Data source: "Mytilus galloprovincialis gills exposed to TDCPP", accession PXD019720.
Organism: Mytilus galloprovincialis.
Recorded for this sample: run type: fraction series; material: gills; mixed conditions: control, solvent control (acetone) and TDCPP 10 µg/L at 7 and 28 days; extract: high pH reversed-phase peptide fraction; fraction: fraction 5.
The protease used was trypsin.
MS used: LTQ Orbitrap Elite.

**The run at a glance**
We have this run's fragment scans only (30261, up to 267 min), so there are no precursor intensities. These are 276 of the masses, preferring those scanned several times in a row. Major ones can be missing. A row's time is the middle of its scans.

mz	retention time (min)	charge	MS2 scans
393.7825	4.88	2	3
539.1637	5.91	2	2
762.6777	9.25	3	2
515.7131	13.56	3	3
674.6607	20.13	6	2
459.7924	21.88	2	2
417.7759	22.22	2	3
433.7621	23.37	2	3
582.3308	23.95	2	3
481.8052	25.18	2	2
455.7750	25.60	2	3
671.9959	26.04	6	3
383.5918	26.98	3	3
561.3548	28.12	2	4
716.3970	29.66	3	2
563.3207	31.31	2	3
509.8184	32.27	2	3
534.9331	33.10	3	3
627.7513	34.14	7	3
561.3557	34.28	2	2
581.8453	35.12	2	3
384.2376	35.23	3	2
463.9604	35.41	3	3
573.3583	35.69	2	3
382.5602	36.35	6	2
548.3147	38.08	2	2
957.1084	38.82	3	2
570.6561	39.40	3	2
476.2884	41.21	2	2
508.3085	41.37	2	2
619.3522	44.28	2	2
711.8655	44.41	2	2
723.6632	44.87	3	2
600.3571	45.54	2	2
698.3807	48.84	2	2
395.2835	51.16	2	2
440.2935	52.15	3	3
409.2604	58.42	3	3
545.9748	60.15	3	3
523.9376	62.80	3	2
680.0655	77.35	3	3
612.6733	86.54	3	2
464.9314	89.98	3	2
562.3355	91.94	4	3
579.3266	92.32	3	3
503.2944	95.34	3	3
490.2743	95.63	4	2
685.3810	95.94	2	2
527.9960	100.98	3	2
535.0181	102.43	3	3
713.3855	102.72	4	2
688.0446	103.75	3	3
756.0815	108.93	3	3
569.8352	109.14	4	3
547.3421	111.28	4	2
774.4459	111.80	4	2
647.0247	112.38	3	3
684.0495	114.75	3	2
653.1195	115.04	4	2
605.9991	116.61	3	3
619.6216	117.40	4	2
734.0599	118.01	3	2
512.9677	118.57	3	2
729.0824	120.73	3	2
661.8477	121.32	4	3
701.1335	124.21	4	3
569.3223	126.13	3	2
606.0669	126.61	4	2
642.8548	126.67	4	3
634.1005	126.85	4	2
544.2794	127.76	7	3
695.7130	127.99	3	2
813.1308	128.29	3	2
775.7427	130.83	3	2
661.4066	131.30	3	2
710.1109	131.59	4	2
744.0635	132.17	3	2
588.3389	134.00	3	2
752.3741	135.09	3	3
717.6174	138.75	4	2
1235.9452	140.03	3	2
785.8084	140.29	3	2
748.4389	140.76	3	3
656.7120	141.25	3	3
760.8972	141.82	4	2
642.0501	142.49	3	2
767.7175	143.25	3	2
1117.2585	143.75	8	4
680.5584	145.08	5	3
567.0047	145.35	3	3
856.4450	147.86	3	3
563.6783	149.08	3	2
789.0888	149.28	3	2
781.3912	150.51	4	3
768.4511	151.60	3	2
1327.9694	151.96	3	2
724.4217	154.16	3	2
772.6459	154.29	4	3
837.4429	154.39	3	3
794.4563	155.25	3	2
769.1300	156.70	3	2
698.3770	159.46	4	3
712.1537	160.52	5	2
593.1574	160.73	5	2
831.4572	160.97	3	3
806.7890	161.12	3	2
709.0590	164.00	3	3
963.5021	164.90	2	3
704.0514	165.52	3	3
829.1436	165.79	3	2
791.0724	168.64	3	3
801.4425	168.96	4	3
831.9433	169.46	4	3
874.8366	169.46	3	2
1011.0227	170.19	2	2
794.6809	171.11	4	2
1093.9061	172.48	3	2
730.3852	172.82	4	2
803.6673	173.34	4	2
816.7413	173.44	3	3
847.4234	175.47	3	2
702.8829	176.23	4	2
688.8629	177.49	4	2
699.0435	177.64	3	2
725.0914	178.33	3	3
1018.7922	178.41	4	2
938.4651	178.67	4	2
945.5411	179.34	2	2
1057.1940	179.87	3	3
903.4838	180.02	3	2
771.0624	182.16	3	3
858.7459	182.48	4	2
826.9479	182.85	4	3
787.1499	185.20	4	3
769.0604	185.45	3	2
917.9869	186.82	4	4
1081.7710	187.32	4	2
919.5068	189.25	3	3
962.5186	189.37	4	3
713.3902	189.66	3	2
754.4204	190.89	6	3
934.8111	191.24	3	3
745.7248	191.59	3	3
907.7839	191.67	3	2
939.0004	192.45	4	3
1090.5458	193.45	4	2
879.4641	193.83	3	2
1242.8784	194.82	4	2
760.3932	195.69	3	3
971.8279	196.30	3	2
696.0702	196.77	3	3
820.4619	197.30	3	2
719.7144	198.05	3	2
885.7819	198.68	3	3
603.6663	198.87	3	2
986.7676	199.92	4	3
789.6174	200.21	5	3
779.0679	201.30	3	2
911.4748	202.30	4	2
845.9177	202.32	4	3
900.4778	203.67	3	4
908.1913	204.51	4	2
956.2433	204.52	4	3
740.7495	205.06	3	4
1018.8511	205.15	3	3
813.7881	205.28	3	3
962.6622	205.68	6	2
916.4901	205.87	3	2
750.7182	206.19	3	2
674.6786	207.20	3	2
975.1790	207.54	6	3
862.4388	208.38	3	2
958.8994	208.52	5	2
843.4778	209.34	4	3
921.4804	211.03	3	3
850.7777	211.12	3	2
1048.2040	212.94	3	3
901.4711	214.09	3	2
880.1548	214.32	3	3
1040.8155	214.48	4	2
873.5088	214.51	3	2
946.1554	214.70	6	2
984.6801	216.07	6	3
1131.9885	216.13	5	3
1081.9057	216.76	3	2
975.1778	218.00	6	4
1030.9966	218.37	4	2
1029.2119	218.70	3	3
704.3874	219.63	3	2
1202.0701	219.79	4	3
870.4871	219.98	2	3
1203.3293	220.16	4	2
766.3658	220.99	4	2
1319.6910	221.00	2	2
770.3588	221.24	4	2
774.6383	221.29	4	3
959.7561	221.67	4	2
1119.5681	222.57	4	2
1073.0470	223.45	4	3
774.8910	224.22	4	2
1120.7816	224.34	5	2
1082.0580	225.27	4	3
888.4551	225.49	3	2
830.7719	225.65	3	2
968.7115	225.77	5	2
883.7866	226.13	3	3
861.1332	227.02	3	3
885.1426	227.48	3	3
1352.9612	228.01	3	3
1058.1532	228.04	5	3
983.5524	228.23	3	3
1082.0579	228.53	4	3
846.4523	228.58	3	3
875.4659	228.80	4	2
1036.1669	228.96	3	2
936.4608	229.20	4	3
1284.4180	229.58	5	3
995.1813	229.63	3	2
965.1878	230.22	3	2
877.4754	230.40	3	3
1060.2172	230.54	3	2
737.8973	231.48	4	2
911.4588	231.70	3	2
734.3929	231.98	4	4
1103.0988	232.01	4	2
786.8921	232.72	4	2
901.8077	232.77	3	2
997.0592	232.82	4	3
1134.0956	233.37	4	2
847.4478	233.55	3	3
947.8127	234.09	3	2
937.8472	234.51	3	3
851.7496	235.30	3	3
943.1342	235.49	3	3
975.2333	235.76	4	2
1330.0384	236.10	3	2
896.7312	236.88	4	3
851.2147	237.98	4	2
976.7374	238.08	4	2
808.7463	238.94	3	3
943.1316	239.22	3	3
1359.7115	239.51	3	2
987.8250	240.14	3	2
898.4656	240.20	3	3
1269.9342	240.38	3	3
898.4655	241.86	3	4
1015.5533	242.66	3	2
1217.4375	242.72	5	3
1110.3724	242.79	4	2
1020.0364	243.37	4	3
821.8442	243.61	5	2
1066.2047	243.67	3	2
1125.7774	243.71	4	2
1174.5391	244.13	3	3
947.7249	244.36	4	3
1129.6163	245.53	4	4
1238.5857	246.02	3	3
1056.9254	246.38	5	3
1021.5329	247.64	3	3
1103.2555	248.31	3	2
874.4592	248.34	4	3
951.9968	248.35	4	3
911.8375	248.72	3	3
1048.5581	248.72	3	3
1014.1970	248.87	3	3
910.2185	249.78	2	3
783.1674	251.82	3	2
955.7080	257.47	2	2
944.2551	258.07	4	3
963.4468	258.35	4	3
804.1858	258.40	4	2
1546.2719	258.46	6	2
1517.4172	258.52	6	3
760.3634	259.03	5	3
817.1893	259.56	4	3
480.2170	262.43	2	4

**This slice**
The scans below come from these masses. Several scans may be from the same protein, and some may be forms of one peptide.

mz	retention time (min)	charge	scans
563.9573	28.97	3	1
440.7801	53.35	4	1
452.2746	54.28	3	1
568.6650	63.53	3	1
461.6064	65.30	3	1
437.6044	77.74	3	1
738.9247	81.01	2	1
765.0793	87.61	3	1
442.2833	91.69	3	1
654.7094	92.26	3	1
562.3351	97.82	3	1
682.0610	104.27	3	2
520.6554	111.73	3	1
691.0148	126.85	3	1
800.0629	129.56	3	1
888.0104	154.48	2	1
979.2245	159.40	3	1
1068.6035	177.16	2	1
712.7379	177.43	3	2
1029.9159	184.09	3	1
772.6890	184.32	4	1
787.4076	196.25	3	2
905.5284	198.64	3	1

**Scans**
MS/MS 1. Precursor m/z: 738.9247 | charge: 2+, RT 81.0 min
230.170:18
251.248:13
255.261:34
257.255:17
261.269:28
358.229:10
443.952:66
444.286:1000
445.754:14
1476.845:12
Annotated peaks: intact tag 230.17 | b1 358.23 | p 1476.85
Proposed sequence: (+229.16)-QLNDSNLSK(+229.16) [60%]
Protein: Paramyosin (O96064), if the peptide is right

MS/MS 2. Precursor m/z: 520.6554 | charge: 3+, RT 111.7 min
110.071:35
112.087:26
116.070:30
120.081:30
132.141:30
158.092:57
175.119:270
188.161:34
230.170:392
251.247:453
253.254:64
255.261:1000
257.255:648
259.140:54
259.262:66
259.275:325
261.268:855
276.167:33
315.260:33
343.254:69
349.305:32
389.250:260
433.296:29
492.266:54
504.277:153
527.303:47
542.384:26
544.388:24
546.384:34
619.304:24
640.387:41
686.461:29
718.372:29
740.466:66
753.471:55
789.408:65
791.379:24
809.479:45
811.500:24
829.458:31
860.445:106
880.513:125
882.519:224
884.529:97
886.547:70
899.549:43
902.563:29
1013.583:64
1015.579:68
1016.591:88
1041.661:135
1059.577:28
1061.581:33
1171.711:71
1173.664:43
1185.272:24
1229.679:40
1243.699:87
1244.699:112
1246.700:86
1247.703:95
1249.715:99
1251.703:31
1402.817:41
Annotated peaks: imm(R-NH3) 112.09 | y1-NH3 158.09 | y1 175.12 | intact tag 230.17 | y2-NH3 259.14 | y2 276.17 | a1 315.26 | b1 343.25 | y3 389.25 | y4 504.28 | y5 619.30 | y6 718.37 | y7 789.41 | y8 860.45 | b7 1171.71
Proposed sequence: (+229.16)-LK(+229.16)AAVDDLTR [99%]
Protein: Paramyosin (O96064)

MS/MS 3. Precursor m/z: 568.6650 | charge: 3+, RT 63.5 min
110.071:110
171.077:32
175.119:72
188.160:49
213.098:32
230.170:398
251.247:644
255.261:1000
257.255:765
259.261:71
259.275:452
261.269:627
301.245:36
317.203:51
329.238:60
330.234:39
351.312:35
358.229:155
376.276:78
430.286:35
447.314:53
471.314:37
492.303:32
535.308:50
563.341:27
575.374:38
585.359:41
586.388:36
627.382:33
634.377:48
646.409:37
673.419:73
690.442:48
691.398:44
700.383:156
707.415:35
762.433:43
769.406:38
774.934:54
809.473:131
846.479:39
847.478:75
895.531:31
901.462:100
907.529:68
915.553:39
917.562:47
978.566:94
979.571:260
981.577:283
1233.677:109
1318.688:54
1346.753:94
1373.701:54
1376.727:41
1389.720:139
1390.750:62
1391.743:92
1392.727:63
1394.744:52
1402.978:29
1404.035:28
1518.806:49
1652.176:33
Annotated peaks: y1 175.12 | intact tag 230.17 | a1 330.23 | b1 358.23 | b2 471.31 | b3 585.36 | y3-NH3 586.39 | y4-NH3 673.42 | y4 690.44 | b4 700.38 | b5-H2O 769.41 | b6 901.46 | y6 917.56 | y9 1233.68 | y10 1346.75
Proposed sequence: (+229.16)-QLNDSNLSK(+229.16)AR [90%]
Protein: Paramyosin (O96064)

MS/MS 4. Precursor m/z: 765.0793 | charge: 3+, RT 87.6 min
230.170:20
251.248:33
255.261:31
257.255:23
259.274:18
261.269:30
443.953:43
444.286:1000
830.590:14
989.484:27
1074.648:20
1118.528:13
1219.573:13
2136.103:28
Annotated peaks: intact tag 230.17 | y10 989.48 | b6 1074.65 | y11 1118.53 | y12 1219.57
Proposed sequence: (+229.16)-K(+229.16)ASISETEGGSTMGPNLR [60%]
Protein: Uncharacterized protein (MGAL_10B058228, A0A8B6DN46), if the peptide is right

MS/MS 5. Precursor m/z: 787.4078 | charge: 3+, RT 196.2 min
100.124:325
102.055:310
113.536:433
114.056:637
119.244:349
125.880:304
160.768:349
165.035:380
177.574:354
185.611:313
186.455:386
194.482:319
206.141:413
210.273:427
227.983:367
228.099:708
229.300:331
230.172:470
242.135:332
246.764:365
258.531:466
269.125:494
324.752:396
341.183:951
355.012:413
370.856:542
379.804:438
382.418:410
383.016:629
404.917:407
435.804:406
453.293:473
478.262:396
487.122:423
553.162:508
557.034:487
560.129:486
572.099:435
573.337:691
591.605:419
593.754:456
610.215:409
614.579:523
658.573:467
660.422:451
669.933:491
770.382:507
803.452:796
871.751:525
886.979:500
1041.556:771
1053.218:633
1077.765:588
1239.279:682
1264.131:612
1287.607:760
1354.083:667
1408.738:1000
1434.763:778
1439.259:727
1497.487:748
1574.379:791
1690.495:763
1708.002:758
Annotated peaks: nothing assigned
Proposed sequence: not identified

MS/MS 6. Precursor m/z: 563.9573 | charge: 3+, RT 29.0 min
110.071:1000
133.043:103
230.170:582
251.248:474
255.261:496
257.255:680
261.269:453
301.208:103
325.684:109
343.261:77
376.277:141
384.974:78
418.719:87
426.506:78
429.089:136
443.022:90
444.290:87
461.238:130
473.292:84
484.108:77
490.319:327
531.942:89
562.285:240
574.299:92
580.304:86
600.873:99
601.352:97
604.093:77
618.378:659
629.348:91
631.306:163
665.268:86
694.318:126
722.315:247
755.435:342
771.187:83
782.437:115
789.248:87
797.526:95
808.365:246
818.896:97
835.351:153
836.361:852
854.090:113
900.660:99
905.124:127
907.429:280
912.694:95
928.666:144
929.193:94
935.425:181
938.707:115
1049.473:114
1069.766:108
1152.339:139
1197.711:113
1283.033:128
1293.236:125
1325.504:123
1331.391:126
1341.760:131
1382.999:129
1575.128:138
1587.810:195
Annotated peaks: imm(H) 110.07 | imm(C(cam)) 133.04 | intact tag 230.17 | b1 301.21 | y1 376.28 | b2 461.24 | y2-NH3 473.29 | y2 490.32 | b3 562.29 | y3-NH3 601.35 | y3 618.38 | a4 694.32 | b4 722.32 | y4 755.44 | a5 808.37 | b5 836.36 | a6 907.43 | b6 935.43
Proposed sequence: (+229.16)-AC(+57.02)TC(+57.02)NVHQNK(+229.16) [99%]
Protein: SMB domain-containing protein (MGAL_10B082314, A0A8B6DYC8)

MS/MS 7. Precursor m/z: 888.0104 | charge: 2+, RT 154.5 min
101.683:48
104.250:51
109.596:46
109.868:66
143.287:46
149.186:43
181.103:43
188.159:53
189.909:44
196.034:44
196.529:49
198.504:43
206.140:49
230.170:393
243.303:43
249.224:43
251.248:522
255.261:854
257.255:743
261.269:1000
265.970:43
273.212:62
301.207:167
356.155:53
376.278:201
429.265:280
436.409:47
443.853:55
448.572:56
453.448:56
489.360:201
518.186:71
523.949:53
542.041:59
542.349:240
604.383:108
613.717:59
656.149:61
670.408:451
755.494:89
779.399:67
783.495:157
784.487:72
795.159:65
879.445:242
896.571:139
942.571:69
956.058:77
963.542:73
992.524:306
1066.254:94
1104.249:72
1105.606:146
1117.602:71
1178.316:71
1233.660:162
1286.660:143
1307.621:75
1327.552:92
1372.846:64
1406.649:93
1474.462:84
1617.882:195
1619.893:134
Annotated peaks: intact tag 230.17 | a1 273.21 | b1 301.21 | y1 376.28 | b2 429.27 | y2 489.36 | b3 542.35 | y3 604.38 | b4 670.41 | a5 755.49 | b5 783.50 | y5 879.45 | b6 896.57 | y6 992.52 | y7 1105.61 | y8 1233.66 | b9 1286.66
Proposed sequence: (+229.16)-AQLQILC(+57.02)DDLK(+229.16) [99%]
Protein: Paramyosin (O96064)

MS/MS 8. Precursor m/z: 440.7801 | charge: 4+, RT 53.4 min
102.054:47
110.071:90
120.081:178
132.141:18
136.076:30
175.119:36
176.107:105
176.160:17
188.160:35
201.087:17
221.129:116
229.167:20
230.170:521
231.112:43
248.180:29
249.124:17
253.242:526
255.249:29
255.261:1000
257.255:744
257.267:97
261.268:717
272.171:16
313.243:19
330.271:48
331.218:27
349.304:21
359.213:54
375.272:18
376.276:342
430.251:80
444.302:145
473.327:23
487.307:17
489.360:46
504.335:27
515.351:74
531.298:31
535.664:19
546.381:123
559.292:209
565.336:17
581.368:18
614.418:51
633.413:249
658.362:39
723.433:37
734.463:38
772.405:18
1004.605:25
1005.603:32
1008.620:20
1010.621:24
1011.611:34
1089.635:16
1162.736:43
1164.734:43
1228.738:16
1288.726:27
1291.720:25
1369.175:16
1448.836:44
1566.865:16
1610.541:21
Annotated peaks: imm(E) 102.05 | intact tag 230.17 | a1 331.22 | b1 359.21 | y1 376.28 | b2 430.25 | y2-NH3 515.35 | a3 531.30 | b3 559.29 | b6++ 565.34 | y3-NH3 614.42 | b4 658.36 | b5 772.41 | b7 1228.74
Proposed sequence: (+229.16)-EAEVNK(+229.16)VRK(+229.16) [90%]
Protein: Paramyosin (O96064)

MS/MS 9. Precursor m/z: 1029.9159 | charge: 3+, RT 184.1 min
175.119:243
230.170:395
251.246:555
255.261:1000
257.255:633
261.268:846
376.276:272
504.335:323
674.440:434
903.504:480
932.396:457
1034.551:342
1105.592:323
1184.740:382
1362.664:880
Annotated peaks: intact tag 230.17 | y1 376.28 | y2 504.34 | y4 674.44 | y6 903.50 | y7 1034.55 | y8 1105.59 | b6 1184.74
Proposed sequence: (+229.16)-EK(+229.16)NQLIIEIDSLQAMNDGLQK(+229.16) [90%]
Protein: Paramyosin (O96064)

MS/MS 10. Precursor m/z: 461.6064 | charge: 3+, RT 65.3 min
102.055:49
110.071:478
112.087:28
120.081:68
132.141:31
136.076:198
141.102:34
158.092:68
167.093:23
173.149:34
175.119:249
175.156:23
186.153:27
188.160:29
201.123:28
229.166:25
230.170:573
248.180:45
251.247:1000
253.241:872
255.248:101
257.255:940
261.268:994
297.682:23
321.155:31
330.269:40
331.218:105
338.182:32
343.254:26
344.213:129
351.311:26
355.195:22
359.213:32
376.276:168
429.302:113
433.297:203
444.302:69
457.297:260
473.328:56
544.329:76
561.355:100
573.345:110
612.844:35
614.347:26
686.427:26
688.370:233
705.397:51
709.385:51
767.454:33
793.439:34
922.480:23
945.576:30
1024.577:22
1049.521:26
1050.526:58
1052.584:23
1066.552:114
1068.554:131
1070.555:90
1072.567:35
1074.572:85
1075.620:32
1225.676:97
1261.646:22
Annotated peaks: imm(E) 102.06 | imm(R-NH3) 112.09 | imm(Y) 136.08 | y1-NH3 158.09 | y1 175.12 | intact tag 230.17 | y2-NH3 321.16 | b1 331.22 | y2 338.18 | b2 444.30 | b3 573.35 | b4 688.37 | y4-NH3 793.44 | y5-NH3 922.48 | y6 1052.58
Proposed sequence: (+229.16)-TLEDK(+229.16)YR [90%]
Protein: UspA domain-containing protein (MGAL_10B057697, A0A8B6H5R0)

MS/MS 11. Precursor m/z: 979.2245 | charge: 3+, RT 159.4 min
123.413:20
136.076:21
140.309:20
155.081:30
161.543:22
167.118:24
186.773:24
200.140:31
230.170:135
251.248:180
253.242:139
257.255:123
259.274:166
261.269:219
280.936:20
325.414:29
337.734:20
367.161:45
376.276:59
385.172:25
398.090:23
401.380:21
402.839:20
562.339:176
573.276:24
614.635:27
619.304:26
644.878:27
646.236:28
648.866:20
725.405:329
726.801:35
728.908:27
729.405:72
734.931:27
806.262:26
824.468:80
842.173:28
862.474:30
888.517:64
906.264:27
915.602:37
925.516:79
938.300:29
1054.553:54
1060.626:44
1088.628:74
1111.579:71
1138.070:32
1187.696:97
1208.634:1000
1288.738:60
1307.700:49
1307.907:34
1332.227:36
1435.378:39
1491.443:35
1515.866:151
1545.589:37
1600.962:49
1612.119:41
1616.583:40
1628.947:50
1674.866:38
Annotated peaks: imm(Y) 136.08 | int. PG 155.08 | intact tag 230.17 | y1 376.28 | int. PGET 385.17 | y3 562.34 | b8++ 644.88 | y4 725.41 | y5 824.47 | b4 888.52 | y6 925.52 | y7 1054.55 | b6 1088.63 | y8 1111.58 | b7 1187.70 | y9 1208.63 | b8 1288.74 | y10 1307.70 | b10 1515.87 | a11 1600.96 | b11 1628.95
Proposed sequence: (+229.16)-GK(+229.16)EDSLVTLNLVPGETVYGEK(+229.16) [99%]
Protein: rRNA 2'-O-methyltransferase fibrillarin (MGAL_10B073723, A0A8B6ENU1)

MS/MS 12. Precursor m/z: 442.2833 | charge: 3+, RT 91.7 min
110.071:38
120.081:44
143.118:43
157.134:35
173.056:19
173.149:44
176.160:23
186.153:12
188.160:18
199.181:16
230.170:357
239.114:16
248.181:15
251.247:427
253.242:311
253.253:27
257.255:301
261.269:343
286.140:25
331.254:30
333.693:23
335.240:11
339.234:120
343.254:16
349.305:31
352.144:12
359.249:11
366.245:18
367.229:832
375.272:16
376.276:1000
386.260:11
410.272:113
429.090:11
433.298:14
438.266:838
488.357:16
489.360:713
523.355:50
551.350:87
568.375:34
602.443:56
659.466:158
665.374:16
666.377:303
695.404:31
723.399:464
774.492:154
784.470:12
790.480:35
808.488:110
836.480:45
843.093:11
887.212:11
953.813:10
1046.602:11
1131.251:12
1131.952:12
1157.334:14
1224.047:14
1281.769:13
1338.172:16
Annotated peaks: imm(H) 110.07 | int. DG 173.06 | intact tag 230.17 | int. IDG 286.14 | b4++ 333.69 | a1 339.23 | y1-NH3 359.25 | b1 367.23 | y1 376.28 | a2 410.27 | b2 438.27 | y2 489.36 | a3 523.36 | b3 551.35 | y3 602.44 | y4 659.47 | b4 666.38 | a5 695.40 | b5 723.40 | y5 774.49 | a6 808.49 | b6 836.48
Proposed sequence: (+229.16)-HAIDGLIK(+229.16) [99%]
Protein: Solute carrier family 25 (Mitochondrial dicarboxylate transporter), member 10 (MGAL_10B061948, A0A8B6BRX3)

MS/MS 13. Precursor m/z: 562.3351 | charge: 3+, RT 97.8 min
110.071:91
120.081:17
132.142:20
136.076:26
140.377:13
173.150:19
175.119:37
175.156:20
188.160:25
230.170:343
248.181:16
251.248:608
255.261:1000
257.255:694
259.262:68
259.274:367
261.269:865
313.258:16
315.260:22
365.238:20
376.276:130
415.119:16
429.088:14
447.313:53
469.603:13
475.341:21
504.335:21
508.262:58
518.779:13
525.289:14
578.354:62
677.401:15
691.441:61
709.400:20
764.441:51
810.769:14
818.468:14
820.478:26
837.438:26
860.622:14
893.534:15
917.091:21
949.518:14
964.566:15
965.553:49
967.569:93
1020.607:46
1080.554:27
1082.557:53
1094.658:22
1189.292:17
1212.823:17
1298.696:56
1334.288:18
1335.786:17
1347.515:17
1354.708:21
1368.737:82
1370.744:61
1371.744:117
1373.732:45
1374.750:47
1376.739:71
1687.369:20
Annotated peaks: imm(Y) 136.08 | intact tag 230.17 | a1 365.24 | y1 376.28 | y2 447.31 | b2 508.26 | y3 578.35 | y4 691.44 | y5 820.48
Proposed sequence: (+229.16)-YDK(+229.16)ELMAK(+229.16) [90%]
Protein: Paramyosin (O96064)

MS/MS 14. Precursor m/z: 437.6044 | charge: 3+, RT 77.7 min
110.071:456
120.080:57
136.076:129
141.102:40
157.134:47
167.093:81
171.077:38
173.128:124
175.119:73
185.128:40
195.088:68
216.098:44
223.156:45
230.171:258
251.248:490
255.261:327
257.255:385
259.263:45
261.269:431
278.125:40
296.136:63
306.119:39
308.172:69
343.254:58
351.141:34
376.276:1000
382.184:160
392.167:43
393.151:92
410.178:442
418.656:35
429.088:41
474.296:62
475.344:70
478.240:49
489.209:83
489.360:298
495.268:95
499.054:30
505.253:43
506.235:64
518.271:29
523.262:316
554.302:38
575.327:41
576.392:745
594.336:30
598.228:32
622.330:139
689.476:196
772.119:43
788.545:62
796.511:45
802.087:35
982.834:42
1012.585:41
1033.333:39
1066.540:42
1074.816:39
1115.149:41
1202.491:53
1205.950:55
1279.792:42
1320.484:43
Annotated peaks: imm(H) 110.07 | int. GH-CO 167.09 | int. GH 195.09 | b2 216.10 | intact tag 230.17 | int. TGH-H2O 278.13 | int. TGH 296.14 | int. GHI 308.17 | y1 376.28 | a4 382.18 | b4-H2O 392.17 | b4-NH3 393.15 | b4 410.18 | y2 489.36 | a5 495.27 | b5-H2O 505.25 | b5-NH3 506.24 | b5 523.26 | y3 576.39 | a6 594.34 | b6 622.33 | y4 689.48 | y5 788.55
Proposed sequence: NTGHIVISIK(+229.16) [99%]
Protein: rRNA 2'-O-methyltransferase fibrillarin (MGAL_10B073723, A0A8B6ENU1)

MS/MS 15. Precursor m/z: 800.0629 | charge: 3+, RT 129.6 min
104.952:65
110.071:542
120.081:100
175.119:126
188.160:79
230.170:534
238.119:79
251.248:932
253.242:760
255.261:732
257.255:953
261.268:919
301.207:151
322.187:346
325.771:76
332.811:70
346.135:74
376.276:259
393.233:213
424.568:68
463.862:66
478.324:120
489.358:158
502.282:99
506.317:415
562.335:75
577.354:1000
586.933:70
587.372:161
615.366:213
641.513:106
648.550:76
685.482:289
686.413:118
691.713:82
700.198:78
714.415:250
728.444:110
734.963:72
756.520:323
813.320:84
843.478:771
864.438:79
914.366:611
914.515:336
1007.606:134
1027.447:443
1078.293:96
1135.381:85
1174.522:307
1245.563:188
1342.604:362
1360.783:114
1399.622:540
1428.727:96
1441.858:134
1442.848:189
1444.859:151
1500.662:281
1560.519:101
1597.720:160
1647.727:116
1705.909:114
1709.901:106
Annotated peaks: imm(H) 110.07 | imm(F) 120.08 | y1 175.12 | intact tag 230.17 | y2 322.19 | b1 393.23 | a2 478.32 | b2 506.32 | b3 577.35 | a4 686.41 | b4 714.42 | y6 813.32 | b14-H2O++ 864.44 | y7 914.37 | y8 1027.45 | y9 1174.52 | y10 1245.56 | y11 1342.60 | y12 1399.62 | y13 1500.66 | y14 1597.72
Proposed sequence: (+229.16)-YIAHSPTGPAFITC(+57.02)SEDFR [99%]
Protein: Cleavage stimulation factor 50 kDa subunit (MGAL_10B050258, A0A8B6HE67)

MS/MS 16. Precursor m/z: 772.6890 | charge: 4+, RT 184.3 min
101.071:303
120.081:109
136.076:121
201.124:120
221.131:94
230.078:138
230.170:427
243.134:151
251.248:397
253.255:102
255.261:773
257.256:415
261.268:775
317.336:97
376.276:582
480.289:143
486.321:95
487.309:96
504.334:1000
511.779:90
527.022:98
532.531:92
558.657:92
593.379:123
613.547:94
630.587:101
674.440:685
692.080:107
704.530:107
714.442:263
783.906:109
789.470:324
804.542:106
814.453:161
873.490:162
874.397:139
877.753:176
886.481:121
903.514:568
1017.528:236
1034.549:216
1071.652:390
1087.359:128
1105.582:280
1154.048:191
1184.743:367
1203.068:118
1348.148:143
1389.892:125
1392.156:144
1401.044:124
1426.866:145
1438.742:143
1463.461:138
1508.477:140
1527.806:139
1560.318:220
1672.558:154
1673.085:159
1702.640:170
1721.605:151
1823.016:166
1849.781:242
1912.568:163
Same neutral mass as scan 9, at another charge and at about the same time. Shared peaks include that scan's b6, y1, y2, y4, y6, y7 and y8.
Annotated peaks: imm(Q) 101.07 | intact tag 230.17 | y1 376.28 | y2-H2O 486.32 | y2-NH3 487.31 | y2 504.33 | y4 674.44 | y5 789.47 | y6-NH3 886.48 | y6 903.51 | y7-NH3 1017.53 | y7 1034.55 | b5 1071.65 | y8 1105.58 | b6 1184.74 | b8 1426.87
Proposed sequence: (+229.16)-EK(+229.16)NQLIIEIDSLQAMNDGLQK(+229.16) [99%]
Protein: Paramyosin (O96064)

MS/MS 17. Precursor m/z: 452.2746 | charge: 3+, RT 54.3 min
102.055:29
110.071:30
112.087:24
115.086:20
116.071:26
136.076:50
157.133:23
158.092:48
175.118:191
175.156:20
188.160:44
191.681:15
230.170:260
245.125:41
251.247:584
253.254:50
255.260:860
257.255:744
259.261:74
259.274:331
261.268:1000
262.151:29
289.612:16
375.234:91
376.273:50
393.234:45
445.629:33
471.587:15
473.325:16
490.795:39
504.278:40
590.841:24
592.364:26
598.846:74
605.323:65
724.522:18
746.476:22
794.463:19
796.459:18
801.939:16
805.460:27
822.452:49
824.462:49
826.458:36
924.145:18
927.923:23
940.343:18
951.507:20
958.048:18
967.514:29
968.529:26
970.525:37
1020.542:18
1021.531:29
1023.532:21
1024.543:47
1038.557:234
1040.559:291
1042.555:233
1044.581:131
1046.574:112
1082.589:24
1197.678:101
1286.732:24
Annotated peaks: imm(E) 102.06 | imm(R-NH3) 112.09 | imm(Y) 136.08 | y1-NH3 158.09 | y1 175.12 | intact tag 230.17 | y2-NH3 245.13 | y2 262.15 | y3 375.23 | b1 393.23 | b4++ 490.80 | y4 504.28 | y5 605.32
Proposed sequence: (+229.16)-YK(+229.16)TEISR [90%]
Protein: Paramyosin (O96064)

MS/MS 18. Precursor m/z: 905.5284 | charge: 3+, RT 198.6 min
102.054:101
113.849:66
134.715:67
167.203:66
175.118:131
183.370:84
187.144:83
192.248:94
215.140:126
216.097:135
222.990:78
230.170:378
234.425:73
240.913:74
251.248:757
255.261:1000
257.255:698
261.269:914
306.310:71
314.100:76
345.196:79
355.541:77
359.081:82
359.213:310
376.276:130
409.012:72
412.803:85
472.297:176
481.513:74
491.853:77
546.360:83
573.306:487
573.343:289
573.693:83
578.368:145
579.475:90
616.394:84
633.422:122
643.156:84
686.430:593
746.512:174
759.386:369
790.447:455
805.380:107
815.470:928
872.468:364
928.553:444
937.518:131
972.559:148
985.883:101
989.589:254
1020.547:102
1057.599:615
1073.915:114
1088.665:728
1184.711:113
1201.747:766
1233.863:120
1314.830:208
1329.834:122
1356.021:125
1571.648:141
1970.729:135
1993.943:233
Annotated peaks: imm(E) 102.05 | y1 175.12 | intact tag 230.17 | b1 359.21 | b2 472.30 | b3 573.34 | y3-NH3 616.39 | y3 633.42 | b4 686.43 | y4 746.51 | b5 815.47 | b6 928.55 | y6-NH3 972.56 | y6 989.59 | b7 1057.60 | y7 1088.67 | y8-NH3 1184.71 | y8 1201.75 | y9 1314.83
Proposed sequence: (+229.16)-EITIELENTQIIVQDLTK(+229.16)R [99%]
Protein: Paramyosin (O96064)

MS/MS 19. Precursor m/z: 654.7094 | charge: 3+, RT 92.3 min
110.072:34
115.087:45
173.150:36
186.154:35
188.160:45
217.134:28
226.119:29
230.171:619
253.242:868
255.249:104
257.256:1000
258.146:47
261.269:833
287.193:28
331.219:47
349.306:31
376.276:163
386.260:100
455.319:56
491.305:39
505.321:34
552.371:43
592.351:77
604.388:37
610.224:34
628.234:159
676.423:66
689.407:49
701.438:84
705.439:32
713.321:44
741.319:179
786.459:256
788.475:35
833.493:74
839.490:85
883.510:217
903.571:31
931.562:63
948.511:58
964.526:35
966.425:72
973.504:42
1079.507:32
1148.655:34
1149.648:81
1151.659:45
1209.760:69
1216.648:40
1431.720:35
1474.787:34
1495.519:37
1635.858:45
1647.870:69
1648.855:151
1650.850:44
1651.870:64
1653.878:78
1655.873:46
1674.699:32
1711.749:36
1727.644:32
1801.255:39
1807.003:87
Annotated peaks: intact tag 230.17 | b1 331.22 | y1 376.28 | y2 491.31 | y3 592.35 | y4 705.44 | y5 833.49 | y6 948.51
Proposed sequence: (+229.16)-TYYK(+229.16)DQITDK(+229.16) [90%]
Protein: Opine dehydrogenase domain-containing protein (MGAL_10B022200, A0A8B6EE00)

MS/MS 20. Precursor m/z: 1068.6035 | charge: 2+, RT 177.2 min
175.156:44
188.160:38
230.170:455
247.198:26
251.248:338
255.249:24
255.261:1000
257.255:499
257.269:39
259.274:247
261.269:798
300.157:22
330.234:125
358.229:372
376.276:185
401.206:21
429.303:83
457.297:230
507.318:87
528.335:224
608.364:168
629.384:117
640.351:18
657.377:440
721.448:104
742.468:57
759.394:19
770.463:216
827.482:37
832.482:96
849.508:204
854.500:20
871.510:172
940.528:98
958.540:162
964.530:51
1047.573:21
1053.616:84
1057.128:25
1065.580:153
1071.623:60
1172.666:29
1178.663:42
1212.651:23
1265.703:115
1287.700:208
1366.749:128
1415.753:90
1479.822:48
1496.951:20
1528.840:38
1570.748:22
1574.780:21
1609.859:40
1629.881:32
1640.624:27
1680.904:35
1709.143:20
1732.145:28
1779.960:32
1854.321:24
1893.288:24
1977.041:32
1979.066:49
Annotated peaks: intact tag 230.17 | int. VAE 300.16 | a1 330.23 | b1 358.23 | y1 376.28 | a2 429.30 | b2 457.30 | y2 507.32 | b3 528.34 | y3 608.36 | a4 629.38 | b4-NH3 640.35 | b4 657.38 | y4 721.45 | a5 742.47 | b5 770.46 | y5-NH3 832.48 | y5 849.51 | b6 871.51 | b7-H2O 940.53 | b7 958.54 | y6 964.53 | y7-H2O 1047.57 | b8-H2O 1053.62 | y7 1065.58 | b8 1071.62 | b9 1172.67 | y8 1178.66 | y9 1265.70 | b10 1287.70 | y10 1366.75 | b11 1415.75 | y11 1479.82 | b12 1528.84 | b13 1629.88
Proposed sequence: (+229.16)-QVAELTSITDQLTMK(+229.16) [99%]
Protein: Paramyosin (O96064)

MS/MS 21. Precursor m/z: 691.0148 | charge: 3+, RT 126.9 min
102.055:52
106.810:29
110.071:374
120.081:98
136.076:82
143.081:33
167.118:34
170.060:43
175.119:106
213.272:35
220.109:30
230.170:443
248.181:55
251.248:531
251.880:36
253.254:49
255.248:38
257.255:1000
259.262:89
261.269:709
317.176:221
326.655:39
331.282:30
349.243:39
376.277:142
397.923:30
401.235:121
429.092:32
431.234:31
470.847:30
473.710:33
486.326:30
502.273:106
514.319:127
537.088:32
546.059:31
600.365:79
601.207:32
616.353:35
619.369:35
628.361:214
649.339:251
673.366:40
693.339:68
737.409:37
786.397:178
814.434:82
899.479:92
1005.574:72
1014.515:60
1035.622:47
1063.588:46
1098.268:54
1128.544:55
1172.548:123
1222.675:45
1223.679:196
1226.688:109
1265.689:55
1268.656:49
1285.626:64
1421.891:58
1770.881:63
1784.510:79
Annotated peaks: imm(E) 102.06 | imm(H) 110.07 | imm(F) 120.08 | y1 175.12 | intact tag 230.17 | b2 401.24 | y3 431.23 | a3 486.33 | y4 502.27 | b3 514.32 | a4 600.37 | b4 628.36 | y5 649.34 | y6 786.40 | b5 814.43 | y7 899.48 | y8 1014.52 | y9 1128.54 | b8 1172.55 | b9 1285.63
Proposed sequence: (+229.16)-GNINWENDLHFAQQR [99%]
Protein: Lipoxygenase (MGAL_10B028207, A0A8B6H5J0)

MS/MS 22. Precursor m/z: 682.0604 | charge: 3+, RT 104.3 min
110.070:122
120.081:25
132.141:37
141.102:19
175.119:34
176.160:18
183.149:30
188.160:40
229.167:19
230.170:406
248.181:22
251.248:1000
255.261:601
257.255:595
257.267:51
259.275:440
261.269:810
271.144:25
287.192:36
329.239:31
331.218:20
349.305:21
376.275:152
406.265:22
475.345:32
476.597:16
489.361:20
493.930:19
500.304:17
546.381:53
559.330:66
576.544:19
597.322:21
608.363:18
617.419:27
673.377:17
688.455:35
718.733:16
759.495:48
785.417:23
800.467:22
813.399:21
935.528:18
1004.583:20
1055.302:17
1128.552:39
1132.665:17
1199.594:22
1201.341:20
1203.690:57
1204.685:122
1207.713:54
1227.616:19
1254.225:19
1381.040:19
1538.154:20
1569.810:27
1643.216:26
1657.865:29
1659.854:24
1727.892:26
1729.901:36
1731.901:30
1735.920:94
Annotated peaks: imm(F) 120.08 | intact tag 230.17 | b1 287.19 | y1 376.28 | a2 406.27 | y2 475.35 | y3 546.38 | b3 597.32 | y4 617.42 | y5 688.46 | y6 759.50 | b11++ 785.42 | b5 813.40 | b11 1569.81
Proposed sequence: (+229.16)-GFYSEK(+229.16)DAAAAVK(+229.16) [90%]
Protein: Calcium/calmodulin-dependent protein kinase type IV (MGAL_10B034650, A0A8B6F0Y2)

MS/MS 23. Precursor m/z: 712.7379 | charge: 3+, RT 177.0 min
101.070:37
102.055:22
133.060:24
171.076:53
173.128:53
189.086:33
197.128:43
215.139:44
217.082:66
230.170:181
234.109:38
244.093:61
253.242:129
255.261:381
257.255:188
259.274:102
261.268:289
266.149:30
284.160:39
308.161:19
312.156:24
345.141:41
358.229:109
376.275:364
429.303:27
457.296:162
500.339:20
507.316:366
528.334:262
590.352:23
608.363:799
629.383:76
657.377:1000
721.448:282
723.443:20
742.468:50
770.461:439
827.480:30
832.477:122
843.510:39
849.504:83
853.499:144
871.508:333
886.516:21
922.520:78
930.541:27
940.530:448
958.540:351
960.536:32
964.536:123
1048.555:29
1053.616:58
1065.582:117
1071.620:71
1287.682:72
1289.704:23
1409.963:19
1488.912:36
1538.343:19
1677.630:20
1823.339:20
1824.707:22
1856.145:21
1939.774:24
Same neutral mass as scan 20, at another charge and at about the same time. The peaks in common include scan 20's b8, y1, y2, y3, y4, y5, y6 and y7.
Annotated peaks: imm(Q) 101.07 | imm(E) 102.06 | int. TS-H2O 171.08 | int. TS 189.09 | int. LT-H2O 197.13 | int. LT 215.14 | int. TD 217.08 | intact tag 230.17 | int. DQ 244.09 | int. TDQ 345.14 | b1 358.23 | y1 376.28 | a2 429.30 | b2 457.30 | a3 500.34 | y2 507.32 | b3 528.33 | y3-H2O 590.35 | y3 608.36 | a4 629.38 | b4 657.38 | y4 721.45 | a5 742.47 | b5 770.46 | y5-NH3 832.48 | a6 843.51 | y5 849.50 | b6-H2O 853.50 | b6 871.51 | a7 930.54 | b7-H2O 940.53 | b7 958.54 | y6 964.54 | y7-NH3 1048.56 | b8-H2O 1053.62 | y7 1065.58 | b8 1071.62
Proposed sequence: (+229.16)-QVAELTSITDQLTMK(+229.16) [99%]
Protein: Paramyosin (O96064)

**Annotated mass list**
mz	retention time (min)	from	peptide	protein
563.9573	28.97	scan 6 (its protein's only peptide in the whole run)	(+229.16)-AC(+57.02)TC(+57.02)NVHQNK(+229.16)	SMB domain-containing protein (A0A8B6DYC8) (rests on one peptide)
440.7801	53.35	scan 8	(+229.16)-EAEVNK(+229.16)VRK(+229.16)	Paramyosin (O96064)
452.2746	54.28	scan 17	(+229.16)-YK(+229.16)TEISR	Paramyosin (O96064)
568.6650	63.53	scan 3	(+229.16)-QLNDSNLSK(+229.16)AR	Paramyosin (O96064)
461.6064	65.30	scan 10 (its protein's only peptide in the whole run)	(+229.16)-TLEDK(+229.16)YR	UspA domain-containing protein (A0A8B6H5R0) (rests on one peptide)
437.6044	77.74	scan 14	NTGHIVISIK(+229.16)	rRNA 2'-O-methyltransferase fibrillarin (A0A8B6ENU1)
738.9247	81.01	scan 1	(+229.16)-QLNDSNLSK(+229.16) (uncertain)	Paramyosin (O96064), if the peptide is right
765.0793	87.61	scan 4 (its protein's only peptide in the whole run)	(+229.16)-K(+229.16)ASISETEGGSTMGPNLR (uncertain)	Uncharacterized protein (A0A8B6DN46), if the peptide is right (rests on one peptide)
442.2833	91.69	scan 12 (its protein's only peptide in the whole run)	(+229.16)-HAIDGLIK(+229.16)	Solute carrier family 25 (Mitochondrial dicarboxylate transporter), member 10 (A0A8B6BRX3) (rests on one peptide)
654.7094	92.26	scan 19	(+229.16)-TYYK(+229.16)DQITDK(+229.16)	Opine dehydrogenase domain-containing protein (A0A8B6EE00)
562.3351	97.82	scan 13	(+229.16)-YDK(+229.16)ELMAK(+229.16)	Paramyosin (O96064)
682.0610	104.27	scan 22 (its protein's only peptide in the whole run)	(+229.16)-GFYSEK(+229.16)DAAAAVK(+229.16)	Calcium/calmodulin-dependent protein kinase type IV (A0A8B6F0Y2) (rests on one peptide)
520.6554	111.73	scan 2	(+229.16)-LK(+229.16)AAVDDLTR	Paramyosin (O96064)
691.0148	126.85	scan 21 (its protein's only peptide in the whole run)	(+229.16)-GNINWENDLHFAQQR	Lipoxygenase (A0A8B6H5J0) (rests on one peptide)
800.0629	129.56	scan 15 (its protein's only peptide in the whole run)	(+229.16)-YIAHSPTGPAFITC(+57.02)SEDFR	Cleavage stimulation factor 50 kDa subunit (A0A8B6HE67) (rests on one peptide)
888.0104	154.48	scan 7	(+229.16)-AQLQILC(+57.02)DDLK(+229.16)	Paramyosin (O96064)
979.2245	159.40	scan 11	(+229.16)-GK(+229.16)EDSLVTLNLVPGETVYGEK(+229.16)	rRNA 2'-O-methyltransferase fibrillarin (A0A8B6ENU1)
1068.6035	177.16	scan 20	(+229.16)-QVAELTSITDQLTMK(+229.16)	Paramyosin (O96064)
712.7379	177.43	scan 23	(+229.16)-QVAELTSITDQLTMK(+229.16)	Paramyosin (O96064)
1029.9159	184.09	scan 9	(+229.16)-EK(+229.16)NQLIIEIDSLQAMNDGLQK(+229.16)	Paramyosin (O96064)
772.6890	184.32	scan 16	(+229.16)-EK(+229.16)NQLIIEIDSLQAMNDGLQK(+229.16)	Paramyosin (O96064)
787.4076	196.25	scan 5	unknown	-
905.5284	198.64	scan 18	(+229.16)-EITIELENTQIIVQDLTK(+229.16)R	Paramyosin (O96064)

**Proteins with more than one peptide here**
- Scans 2, 3, 7, 8, 9, 13, 16, 17, 18, 20 and 23: 9 peptides of Paramyosin (O96064). These scans cover residues 93-101, 145-165, 184-204, 231-241, 300-307, 352-370, 533-539 and 786-800 of its 864 residues. Scan 1 may belong here too.
- Scans 11 and 14: 2 peptides of rRNA 2'-O-methyltransferase fibrillarin (MGAL_10B073723, A0A8B6ENU1). These scans cover residues 96-116 and 251-260 of its 313 residues.